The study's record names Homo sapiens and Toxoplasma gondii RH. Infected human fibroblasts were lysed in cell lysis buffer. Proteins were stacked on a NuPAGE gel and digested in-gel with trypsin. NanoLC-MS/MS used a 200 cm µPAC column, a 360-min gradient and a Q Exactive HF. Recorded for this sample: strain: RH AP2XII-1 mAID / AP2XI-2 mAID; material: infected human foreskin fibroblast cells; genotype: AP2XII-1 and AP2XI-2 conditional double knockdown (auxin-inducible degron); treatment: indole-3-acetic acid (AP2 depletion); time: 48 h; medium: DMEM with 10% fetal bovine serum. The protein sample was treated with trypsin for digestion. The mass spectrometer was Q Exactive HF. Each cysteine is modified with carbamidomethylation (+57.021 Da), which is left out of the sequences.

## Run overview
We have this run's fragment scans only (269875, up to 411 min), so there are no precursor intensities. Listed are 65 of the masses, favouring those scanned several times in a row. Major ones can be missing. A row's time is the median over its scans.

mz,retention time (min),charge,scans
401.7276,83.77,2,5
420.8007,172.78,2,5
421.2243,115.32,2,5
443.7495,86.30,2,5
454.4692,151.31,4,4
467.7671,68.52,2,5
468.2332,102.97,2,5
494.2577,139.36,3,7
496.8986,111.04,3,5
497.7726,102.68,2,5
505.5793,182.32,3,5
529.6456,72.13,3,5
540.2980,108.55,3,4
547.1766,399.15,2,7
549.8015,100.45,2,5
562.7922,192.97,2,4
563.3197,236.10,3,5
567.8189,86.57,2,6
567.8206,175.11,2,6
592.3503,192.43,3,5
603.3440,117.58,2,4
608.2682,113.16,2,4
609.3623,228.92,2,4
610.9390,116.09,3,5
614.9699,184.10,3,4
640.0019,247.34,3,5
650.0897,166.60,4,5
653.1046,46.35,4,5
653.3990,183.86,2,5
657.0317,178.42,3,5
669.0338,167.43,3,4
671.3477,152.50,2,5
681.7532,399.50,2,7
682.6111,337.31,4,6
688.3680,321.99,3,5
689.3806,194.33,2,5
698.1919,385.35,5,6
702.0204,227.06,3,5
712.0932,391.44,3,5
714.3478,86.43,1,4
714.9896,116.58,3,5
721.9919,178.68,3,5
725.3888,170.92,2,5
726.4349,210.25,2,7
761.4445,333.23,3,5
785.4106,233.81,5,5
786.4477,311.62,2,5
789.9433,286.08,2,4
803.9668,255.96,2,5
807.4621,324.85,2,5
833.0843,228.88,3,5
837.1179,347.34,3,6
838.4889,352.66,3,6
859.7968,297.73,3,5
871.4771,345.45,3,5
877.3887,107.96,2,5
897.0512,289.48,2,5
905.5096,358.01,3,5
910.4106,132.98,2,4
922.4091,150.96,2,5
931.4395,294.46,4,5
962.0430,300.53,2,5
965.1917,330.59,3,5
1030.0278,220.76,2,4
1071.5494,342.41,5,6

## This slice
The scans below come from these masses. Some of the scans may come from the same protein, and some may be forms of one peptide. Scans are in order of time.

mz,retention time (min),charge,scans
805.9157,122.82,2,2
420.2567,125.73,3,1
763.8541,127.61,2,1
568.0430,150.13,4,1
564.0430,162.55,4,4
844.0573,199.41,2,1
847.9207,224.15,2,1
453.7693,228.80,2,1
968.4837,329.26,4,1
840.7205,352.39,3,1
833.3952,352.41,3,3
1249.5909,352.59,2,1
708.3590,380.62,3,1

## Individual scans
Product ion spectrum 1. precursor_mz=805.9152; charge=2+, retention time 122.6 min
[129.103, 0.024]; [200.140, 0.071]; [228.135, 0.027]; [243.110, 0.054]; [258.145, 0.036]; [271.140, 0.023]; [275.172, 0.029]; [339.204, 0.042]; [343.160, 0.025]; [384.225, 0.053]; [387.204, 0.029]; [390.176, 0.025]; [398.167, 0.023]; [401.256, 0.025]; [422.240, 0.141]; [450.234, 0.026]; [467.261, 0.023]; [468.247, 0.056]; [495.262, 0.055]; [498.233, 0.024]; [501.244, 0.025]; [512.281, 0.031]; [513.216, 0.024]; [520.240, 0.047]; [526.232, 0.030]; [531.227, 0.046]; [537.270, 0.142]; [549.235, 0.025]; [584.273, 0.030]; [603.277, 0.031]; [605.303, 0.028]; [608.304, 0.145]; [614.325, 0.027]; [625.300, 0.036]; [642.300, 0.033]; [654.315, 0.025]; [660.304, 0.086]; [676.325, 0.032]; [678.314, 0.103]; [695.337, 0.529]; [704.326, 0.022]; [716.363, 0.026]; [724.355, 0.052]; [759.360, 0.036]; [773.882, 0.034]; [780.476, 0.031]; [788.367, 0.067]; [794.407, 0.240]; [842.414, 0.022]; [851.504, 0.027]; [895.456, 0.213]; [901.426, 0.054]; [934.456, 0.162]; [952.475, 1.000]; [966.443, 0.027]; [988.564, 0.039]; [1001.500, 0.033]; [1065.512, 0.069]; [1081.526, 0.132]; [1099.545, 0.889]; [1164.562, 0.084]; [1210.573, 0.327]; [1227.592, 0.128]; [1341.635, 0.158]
Putative IDs:
* LGVNQFGTVSADFQK | almost certain, 99%
Source protein: Proteasome beta subunit (TGVEG_314090, B9PIS8, Toxoplasma gondii)
Fragment matches:
275.172,y2 +QK
422.240,y3 +F
537.270,y4 +D
608.304,y5 +A
695.337,y6 +S
794.407,y7 +V
895.456,y8 +T
952.475,y9 +G
1099.545,y10 +F
1227.592,y11 +Q
1341.635,y12 +N
384.225,b4
512.281,b5 +Q
129.103,y1-H2O
258.145,y2-NH3
520.240,y4-NH3
678.314,y6-NH3
934.456,y9-H2O
1081.526,y10-H2O
1210.573,y11-NH3
605.303,y11-H2O 2+
495.262,b5-NH3
243.110,int(NQ)
271.140,int(GVN)
390.176,int(NQF)

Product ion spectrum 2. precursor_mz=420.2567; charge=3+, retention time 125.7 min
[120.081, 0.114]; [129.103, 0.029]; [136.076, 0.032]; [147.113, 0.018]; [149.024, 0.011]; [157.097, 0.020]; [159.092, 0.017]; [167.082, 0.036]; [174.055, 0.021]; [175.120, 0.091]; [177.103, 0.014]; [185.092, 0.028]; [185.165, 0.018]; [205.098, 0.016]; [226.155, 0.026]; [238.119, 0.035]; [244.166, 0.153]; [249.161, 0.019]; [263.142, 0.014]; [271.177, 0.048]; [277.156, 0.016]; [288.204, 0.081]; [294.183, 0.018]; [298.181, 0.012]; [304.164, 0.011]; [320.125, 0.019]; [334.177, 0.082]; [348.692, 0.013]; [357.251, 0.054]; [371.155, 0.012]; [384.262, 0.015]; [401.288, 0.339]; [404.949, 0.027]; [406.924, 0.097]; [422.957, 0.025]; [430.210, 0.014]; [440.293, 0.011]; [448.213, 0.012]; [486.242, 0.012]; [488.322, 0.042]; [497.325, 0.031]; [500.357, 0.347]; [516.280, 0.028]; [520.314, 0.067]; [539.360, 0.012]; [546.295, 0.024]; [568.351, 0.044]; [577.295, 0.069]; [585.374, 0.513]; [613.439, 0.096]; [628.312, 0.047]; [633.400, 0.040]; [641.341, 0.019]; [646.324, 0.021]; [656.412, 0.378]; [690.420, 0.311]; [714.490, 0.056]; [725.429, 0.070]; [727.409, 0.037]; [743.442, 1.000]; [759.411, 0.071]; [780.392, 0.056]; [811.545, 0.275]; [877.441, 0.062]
Putative IDs: not identified

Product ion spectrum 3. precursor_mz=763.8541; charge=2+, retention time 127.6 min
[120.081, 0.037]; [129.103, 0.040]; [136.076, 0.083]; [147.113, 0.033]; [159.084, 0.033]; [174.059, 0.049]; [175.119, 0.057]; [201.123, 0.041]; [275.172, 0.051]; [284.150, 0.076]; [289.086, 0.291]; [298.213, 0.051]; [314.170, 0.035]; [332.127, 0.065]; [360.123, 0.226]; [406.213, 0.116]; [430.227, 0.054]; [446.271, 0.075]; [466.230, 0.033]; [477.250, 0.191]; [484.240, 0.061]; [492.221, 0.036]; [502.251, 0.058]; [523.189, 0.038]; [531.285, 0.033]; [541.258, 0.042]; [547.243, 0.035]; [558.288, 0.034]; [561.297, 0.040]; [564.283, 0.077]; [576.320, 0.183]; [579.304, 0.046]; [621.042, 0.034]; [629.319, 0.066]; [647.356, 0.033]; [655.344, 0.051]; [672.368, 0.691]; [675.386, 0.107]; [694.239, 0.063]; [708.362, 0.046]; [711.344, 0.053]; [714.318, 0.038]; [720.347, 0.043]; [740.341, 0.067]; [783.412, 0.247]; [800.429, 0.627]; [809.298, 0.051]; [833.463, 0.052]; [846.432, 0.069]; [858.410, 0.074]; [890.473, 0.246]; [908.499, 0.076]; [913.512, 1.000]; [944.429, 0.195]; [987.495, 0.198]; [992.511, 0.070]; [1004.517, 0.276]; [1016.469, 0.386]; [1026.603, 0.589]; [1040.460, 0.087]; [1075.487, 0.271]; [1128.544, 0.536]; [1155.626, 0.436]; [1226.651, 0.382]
Putative IDs:
* (+42.01)-MDAYNGSAVVAMAGK | almost certain, 99%
Source protein: Proteasome beta subunit (TGVEG_314090, B9PIS8, Toxoplasma gondii)
Fragment matches:
147.113,y1 +K
275.172,y3 +AG
406.213,y4 +M
477.250,y5 +A
576.320,y6 +V
675.386,y7 +V
833.463,y9 +SA
890.473,y10 +G
1004.517,y11 +N
174.059,b1 +(+42.01)-M
289.086,b2 +D
360.123,b3 +A
523.189,b4 +Y
129.103,y1-H2O
987.495,y11-NH3
332.127,a3
136.076,Imm-Y
Further peaks fit a co-eluting peptide: LSTAELIQPEALSR, charge 2, m/z 764.43; its peaks: y1 175.119, b2 201.123, y4 446.271, b5 502.251, y6 672.368, y7 800.429, y8 913.512, y9 1026.603

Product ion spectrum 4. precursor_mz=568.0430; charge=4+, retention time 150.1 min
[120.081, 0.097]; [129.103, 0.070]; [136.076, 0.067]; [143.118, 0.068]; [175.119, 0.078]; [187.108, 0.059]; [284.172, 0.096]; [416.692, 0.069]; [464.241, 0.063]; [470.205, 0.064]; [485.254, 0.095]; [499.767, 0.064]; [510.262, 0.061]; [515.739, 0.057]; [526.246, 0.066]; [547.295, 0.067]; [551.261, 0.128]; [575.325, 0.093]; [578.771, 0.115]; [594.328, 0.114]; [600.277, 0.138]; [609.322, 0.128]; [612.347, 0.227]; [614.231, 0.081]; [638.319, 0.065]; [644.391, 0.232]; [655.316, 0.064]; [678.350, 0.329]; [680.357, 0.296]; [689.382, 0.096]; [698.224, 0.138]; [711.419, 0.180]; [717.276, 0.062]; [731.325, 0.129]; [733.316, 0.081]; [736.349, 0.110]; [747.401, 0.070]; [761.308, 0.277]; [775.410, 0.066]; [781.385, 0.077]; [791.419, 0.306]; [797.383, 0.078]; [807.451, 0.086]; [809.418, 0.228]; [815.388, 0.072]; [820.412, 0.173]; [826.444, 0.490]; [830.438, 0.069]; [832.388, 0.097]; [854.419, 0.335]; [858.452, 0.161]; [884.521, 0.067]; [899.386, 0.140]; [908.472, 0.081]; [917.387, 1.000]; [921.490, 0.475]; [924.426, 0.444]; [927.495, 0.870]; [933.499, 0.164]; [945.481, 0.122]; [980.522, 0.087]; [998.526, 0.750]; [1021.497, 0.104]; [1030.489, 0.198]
Putative IDs:
* M(+15.99)NNHTFVGLAGLATDVQTVHK | almost certain, 99%
Source protein: Proteasome beta subunit (TGVEG_314090, B9PIS8, Toxoplasma gondii)
Fragment matches:
284.172,y2 +HK
612.347,y5 +QTV
711.419,y6 +V
826.444,y7 +D
927.495,y8 +T
464.241,y8 2+
998.526,y9 +A
499.767,y9 2+
614.231,b5
761.308,b6 +F
917.387,b8 +VG
1030.489,b9 +L
515.739,b9 2+
551.261,b10 2+ +A
129.103,y1-H2O
594.328,y5-H2O
809.418,y7-NH3
980.522,y9-H2O
547.295,y10-H2O 2+
899.386,b8-H2O
820.412,b16-H2O 2+
485.254,int(HTFV)
120.081,Imm-F

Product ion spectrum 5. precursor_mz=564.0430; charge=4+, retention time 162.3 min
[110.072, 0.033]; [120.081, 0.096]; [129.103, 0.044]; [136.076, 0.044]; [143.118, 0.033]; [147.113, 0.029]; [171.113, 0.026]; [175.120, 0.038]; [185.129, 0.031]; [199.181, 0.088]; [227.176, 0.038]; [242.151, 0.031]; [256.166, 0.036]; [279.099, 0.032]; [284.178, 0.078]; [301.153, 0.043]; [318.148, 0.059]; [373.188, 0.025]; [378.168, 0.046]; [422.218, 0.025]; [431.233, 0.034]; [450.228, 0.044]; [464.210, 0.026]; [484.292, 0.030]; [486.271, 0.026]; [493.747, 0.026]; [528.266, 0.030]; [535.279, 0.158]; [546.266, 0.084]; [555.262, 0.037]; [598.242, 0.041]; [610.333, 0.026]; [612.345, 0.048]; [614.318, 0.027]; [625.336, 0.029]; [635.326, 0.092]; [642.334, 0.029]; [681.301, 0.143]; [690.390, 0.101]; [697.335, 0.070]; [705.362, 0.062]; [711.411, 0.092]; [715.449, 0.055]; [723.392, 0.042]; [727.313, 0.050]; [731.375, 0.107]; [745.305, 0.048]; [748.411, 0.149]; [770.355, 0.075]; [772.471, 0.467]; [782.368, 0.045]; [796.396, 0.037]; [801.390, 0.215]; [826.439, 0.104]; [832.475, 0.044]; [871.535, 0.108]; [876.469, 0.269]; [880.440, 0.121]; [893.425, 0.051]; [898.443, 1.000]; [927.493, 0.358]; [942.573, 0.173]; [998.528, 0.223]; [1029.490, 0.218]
Compared with scan 4, the neutral mass is about 16.00 Da lighter. Shared peaks include scan 4's y5, y6, y7, y8 and y9. Moved by the same mass: scan 4's b5 to 598.242, b6 to 745.305.
Putative IDs:
* MNNHTFVGLAGLATDVQTVHK | highly likely, 90%
Source protein: Proteasome beta subunit (TGVEG_314090, B9PIS8, Toxoplasma gondii)
Fragment matches:
147.113,y1 +K
484.292,y4 +TVH
612.345,y5 +Q
711.411,y6 +V
826.439,y7 +D
927.493,y8 +T
998.528,y9 +A
598.242,b5
745.305,b6 +F
129.103,y1-H2O
705.362,b14-H2O 2+
110.072,Imm-H
120.081,Imm-F
Further peaks fit a co-eluting peptide: ALAVGGLGSIIR, charge 2, m/z 563.85; its peaks: y1 175.120, b2 185.129, b3 256.166, y7 715.449, y8 772.471, y9 871.535, y10 942.573

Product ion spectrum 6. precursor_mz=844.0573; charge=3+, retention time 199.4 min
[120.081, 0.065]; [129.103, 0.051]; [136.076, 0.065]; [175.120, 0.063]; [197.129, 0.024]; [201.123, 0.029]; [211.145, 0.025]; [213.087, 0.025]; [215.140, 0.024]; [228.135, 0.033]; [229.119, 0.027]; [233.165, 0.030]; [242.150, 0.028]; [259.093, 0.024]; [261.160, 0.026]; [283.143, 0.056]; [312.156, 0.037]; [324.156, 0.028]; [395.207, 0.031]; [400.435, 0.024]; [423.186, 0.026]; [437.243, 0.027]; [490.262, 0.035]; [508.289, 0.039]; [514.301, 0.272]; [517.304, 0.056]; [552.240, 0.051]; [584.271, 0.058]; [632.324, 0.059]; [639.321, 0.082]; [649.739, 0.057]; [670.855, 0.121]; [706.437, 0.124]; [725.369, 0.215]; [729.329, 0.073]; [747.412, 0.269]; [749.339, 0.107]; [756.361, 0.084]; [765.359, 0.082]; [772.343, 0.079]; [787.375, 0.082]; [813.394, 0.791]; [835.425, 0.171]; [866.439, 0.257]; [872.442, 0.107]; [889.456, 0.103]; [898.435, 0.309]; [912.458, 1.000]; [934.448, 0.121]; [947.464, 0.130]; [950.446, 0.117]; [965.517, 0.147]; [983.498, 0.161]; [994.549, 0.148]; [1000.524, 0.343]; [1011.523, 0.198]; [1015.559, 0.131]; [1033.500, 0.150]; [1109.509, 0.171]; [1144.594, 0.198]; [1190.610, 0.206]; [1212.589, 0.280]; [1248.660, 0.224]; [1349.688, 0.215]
Putative IDs:
* EEVTEM(+15.99)PPEIM(+15.99)SNVVSSMLYGR | highly likely, 90%
Source protein: Proteasome beta subunit (TGVEG_314090, B9PIS8, Toxoplasma gondii)
Fragment matches:
175.120,y1 +R
395.207,y3 +YG
508.289,y4 +L
639.321,y5 +M
813.394,y7 +SS
912.458,y8 +V
1011.523,y9 +V
1212.589,y11 +SN
898.435,y16 2+
259.093,b2 +EE
866.439,y16-CH4SO 2+
324.156,int(PPE)
584.271,int(PPEIM(+15.99))
136.076,Imm-Y

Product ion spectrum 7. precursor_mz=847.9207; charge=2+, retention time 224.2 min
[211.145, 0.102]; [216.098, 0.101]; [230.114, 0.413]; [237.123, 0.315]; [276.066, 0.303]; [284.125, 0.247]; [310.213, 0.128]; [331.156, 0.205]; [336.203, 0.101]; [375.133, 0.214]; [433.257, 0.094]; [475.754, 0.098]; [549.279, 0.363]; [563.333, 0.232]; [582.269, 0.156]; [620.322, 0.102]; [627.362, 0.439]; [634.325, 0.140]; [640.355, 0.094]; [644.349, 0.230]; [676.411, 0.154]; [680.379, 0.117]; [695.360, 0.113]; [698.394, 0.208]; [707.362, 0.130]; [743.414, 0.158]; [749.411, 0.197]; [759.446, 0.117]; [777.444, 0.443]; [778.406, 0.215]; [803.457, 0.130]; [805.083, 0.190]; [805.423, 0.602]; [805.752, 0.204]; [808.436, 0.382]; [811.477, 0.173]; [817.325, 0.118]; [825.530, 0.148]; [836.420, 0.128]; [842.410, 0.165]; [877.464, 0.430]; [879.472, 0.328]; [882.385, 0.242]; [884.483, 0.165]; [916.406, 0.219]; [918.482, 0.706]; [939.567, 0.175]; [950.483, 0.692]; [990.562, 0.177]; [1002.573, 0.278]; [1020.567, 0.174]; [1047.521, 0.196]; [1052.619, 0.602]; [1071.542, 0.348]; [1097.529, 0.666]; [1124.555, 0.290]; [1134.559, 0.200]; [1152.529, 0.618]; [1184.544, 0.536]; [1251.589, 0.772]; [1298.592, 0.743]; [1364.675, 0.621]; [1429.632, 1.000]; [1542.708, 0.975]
Putative IDs:
* DCVAGWGAVVHVLTPN | almost certain, 99%
Source protein: Proteasome beta subunit (TGVEG_314090, B9PIS8, Toxoplasma gondii)
Fragment matches:
230.114,y2 +PN
331.156,y3 +T
680.379,y6 +HVL
276.066,b2 +DC
375.133,b3 +V
817.325,b8
916.406,b9 +V
1152.529,b11 +VH
1251.589,b12 +V
1364.675,b13 +L

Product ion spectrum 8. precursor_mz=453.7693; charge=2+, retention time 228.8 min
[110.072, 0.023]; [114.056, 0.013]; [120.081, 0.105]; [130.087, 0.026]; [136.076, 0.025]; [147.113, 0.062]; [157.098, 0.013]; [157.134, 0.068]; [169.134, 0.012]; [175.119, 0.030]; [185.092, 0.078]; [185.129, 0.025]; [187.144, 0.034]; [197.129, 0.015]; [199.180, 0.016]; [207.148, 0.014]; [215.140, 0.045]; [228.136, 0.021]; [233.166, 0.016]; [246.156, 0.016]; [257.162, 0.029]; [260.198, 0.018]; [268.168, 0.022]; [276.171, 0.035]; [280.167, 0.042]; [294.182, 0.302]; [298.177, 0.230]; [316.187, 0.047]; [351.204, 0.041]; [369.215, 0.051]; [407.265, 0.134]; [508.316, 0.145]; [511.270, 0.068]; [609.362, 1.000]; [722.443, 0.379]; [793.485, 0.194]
Putative IDs:
* (+42.01)-AALTTLFK | almost certain, 99%
Source protein: Cytosolic non-specific dipeptidase (CNDP2, Q96KP4, Homo sapiens)
Fragment matches:
147.113,y1 +K
294.182,y2 +F
407.265,y3 +L
508.316,y4 +T
609.362,y5 +T
722.443,y6 +L
793.485,y7 +A
114.056,b1 +(+42.01)-A
185.092,b2 +A
298.177,b3 +L
130.087,y1-NH3
276.171,y2-H2O
280.167,b3-H2O
157.098,a2
157.134,int(AL-CO)
185.129,int(AL)
187.144,int(LT-CO)
197.129,int(LT-H2O)
215.140,int(LT)
316.187,int(LTT)
120.081,Imm-F

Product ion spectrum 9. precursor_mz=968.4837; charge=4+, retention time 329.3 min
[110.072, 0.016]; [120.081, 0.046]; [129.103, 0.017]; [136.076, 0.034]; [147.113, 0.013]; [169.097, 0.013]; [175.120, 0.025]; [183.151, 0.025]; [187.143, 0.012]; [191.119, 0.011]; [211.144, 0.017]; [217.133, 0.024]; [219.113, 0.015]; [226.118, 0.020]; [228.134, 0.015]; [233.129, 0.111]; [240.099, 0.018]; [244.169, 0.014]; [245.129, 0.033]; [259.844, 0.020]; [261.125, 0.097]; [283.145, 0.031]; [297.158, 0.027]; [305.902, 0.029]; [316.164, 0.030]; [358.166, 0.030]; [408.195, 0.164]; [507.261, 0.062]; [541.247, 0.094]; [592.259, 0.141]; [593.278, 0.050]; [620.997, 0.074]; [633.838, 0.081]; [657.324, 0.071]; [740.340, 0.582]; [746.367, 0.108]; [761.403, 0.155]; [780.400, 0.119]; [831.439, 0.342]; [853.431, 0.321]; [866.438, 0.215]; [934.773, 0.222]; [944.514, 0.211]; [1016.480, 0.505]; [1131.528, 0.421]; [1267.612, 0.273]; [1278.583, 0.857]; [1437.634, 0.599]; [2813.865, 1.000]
Putative IDs:
* FAPYFVSPVVAGLHPETHQPFLSAFDYIGAACYAK | highly likely, 90%
Source protein: Proteasome beta subunit (TGVEG_314090, B9PIS8, Toxoplasma gondii)
Fragment matches:
147.113,y1 +K
541.247,y4 +CYA
740.340,y7 +GAA
853.431,y8 +I
1016.480,y9 +Y
1131.528,y10 +D
1278.583,y11 +F
219.113,b2 +FA
316.164,b3 +P
129.103,y1-H2O
191.119,a2
228.134,int(VAG)
408.195,int(PYF)
507.261,int(PYFV)
110.072,Imm-H
120.081,Imm-F
136.076,Imm-Y

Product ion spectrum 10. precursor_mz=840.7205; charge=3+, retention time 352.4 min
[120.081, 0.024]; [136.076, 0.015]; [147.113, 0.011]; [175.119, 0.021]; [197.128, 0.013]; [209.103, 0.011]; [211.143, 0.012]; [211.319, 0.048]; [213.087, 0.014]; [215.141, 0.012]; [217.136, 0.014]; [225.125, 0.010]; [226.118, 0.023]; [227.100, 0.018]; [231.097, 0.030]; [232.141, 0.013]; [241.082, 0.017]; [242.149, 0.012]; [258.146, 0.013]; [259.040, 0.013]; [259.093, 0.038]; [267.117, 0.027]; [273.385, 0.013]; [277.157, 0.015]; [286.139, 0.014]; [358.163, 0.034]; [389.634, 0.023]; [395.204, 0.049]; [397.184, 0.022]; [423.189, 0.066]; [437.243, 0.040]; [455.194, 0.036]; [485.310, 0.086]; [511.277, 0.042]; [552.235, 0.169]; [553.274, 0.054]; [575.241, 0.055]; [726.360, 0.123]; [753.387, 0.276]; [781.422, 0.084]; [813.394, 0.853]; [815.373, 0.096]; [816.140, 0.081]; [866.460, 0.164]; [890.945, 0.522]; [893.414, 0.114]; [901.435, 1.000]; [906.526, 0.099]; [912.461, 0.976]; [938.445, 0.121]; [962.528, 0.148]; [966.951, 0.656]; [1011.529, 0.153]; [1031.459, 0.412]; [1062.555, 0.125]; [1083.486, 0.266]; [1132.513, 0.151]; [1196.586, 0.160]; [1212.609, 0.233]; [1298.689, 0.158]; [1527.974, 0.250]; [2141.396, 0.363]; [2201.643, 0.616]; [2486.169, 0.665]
Compared with scan 6, this peptide measures about 10.01 Da lighter. Shared peaks include that scan's b2, y1, y3, y7, y8, y9 and y11.
Putative IDs:
* EEVTEMPPEIMSNVVSSMLYGR with a sodium ion in place of a proton (+21.982 Da) (unlocalised) | highly likely, 90%
Source protein: Proteasome beta subunit (TGVEG_314090, B9PIS8, Toxoplasma gondii)
Fragment matches:
175.119,y1 +R
232.141,y2 +G
395.204,y3 +Y
726.360,y6 +SML
813.394,y7 +S
912.461,y8 +V
1011.529,y9 +V
1212.609,y11 +SN
901.435,y16 2+
966.951,y17 2+ +M
259.093,b2 +EE
358.163,b3 +V
241.082,b2-H2O
231.097,a2
277.157,int(LY)
455.194,int(EMPP)
136.076,Imm-Y

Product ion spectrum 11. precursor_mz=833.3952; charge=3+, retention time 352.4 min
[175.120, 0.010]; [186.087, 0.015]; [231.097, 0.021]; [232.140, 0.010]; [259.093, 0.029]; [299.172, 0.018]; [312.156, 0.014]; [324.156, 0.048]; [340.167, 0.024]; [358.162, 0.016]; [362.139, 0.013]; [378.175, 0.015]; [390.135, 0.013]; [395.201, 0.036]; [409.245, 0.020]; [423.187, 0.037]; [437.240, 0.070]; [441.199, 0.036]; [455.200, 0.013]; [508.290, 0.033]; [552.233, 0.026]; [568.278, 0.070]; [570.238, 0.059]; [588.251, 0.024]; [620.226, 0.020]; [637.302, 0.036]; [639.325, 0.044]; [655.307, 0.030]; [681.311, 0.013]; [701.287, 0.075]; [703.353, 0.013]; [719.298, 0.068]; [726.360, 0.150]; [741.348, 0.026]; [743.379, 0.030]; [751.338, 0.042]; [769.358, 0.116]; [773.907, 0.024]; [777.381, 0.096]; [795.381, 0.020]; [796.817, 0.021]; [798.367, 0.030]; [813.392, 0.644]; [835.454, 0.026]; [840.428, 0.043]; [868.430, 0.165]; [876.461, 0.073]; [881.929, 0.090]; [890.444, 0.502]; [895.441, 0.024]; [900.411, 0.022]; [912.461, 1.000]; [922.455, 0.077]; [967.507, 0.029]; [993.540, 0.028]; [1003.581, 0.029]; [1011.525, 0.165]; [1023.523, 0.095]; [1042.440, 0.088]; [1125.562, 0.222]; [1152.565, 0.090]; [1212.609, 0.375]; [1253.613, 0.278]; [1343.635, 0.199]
Compared with scan 10, this peptide measures about 21.98 Da lighter. Shared peaks include scan 10's y1, y2, y3, y6, y7, y8, y9 and y11. Shifted by that mass, divided by the ion's charge: scan 10's y16 2+ to 890.444.
Putative IDs:
* EEVTEMPPEIMSNVVSSMLYGR | almost certain, 99%
Source protein: Proteasome beta subunit (TGVEG_314090, B9PIS8, Toxoplasma gondii)
Fragment matches:
175.120,y1 +R
232.140,y2 +G
395.201,y3 +Y
508.290,y4 +L
639.325,y5 +M
726.360,y6 +S
813.392,y7 +S
912.461,y8 +V
1011.525,y9 +V
1125.562,y10 +N
1212.609,y11 +S
1343.635,y12 +M
890.444,y16 2+
259.093,b2 +EE
358.162,b3 +V
588.251,b5 +TE
719.298,b6 +M
1042.440,b9 +PPE
378.175,y3-NH3
795.381,y7-H2O
895.441,y8-NH3
881.929,y16-NH3 2+
441.199,b4-H2O
570.238,b5-H2O
701.287,b6-H2O
231.097,a2
324.156,int(PPE)
362.139,int(TEM)
437.240,int(PPEI)
455.200,int(EMPP)
568.278,int(PPEIM)

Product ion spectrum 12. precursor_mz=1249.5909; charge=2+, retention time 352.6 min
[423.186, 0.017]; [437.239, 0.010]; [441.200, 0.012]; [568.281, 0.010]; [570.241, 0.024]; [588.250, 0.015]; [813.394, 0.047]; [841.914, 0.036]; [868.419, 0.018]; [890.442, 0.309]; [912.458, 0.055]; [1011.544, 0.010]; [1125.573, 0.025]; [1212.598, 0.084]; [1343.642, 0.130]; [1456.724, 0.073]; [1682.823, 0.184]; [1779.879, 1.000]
The same neutral mass as scan 11, in a different charge state and at about the same time. Recurring here: scan 11's b5, y7, y8, y10, y11, y12 and y16 2+.
Putative IDs:
* EEVTEMPPEIMSNVVSSMLYGR | highly likely, 90%
Source protein: Proteasome beta subunit (TGVEG_314090, B9PIS8, Toxoplasma gondii)
Fragment matches:
813.394,y7
912.458,y8 +V
1125.573,y10 +NV
1212.598,y11 +S
1343.642,y12 +M
1456.724,y13 +I
1682.823,y15 +PE
841.914,y15 2+
1779.879,y16 +P
890.442,y16 2+
588.250,b5
441.200,b4-H2O
570.241,b5-H2O
437.239,int(PPEI)
568.281,int(PPEIM)

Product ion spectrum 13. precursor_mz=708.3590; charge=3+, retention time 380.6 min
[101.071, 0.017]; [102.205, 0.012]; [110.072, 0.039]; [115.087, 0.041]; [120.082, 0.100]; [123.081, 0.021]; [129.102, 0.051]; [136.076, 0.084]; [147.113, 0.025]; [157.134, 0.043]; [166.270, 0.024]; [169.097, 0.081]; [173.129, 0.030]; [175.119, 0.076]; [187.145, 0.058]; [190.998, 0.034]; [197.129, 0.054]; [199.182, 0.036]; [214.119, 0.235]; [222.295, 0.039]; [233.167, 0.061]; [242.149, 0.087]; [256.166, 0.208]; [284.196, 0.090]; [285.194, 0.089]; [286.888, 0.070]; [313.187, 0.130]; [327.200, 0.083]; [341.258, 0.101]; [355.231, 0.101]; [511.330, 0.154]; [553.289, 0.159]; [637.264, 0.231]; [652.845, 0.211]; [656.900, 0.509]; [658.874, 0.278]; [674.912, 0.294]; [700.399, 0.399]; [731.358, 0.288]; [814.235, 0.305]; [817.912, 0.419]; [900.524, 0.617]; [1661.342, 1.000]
Putative IDs: no reliable match

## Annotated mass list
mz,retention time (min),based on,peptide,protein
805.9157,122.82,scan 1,LGVNQFGTVSADFQK,Proteasome beta subunit (B9PIS8)
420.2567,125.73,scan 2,unassigned,-
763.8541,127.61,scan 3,(+42.01)-MDAYNGSAVVAMAGK,Proteasome beta subunit (B9PIS8)
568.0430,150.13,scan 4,M(+15.99)NNHTFVGLAGLATDVQTVHK,Proteasome beta subunit (B9PIS8)
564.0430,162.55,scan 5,MNNHTFVGLAGLATDVQTVHK,Proteasome beta subunit (B9PIS8)
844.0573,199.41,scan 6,EEVTEM(+15.99)PPEIM(+15.99)SNVVSSMLYGR,Proteasome beta subunit (B9PIS8)
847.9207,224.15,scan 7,DCVAGWGAVVHVLTPN,Proteasome beta subunit (B9PIS8)
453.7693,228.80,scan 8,(+42.01)-AALTTLFK,CNDP2
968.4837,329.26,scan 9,FAPYFVSPVVAGLHPETHQPFLSAFDYIGAACYAK,Proteasome beta subunit (B9PIS8)
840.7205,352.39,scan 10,EEVTEMPPEIMSNVVSSMLYGR + a sodium ion in place of a proton (+21.982 Da) (site open),Proteasome beta subunit (B9PIS8)
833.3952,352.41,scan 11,EEVTEMPPEIMSNVVSSMLYGR,Proteasome beta subunit (B9PIS8)
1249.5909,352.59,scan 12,EEVTEMPPEIMSNVVSSMLYGR,Proteasome beta subunit (B9PIS8)
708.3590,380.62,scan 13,unassigned,-

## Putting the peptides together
- Scans 1, 3, 4, 5, 6, 7, 9, 10, 11 and 12: 6 peptides of Proteasome beta subunit (TGVEG_314090, B9PIS8, Toxoplasma gondii). These scans cover residues 1-15, 26-40, 44-64, 77-98, 100-134 and 178-193 of its 205 residues.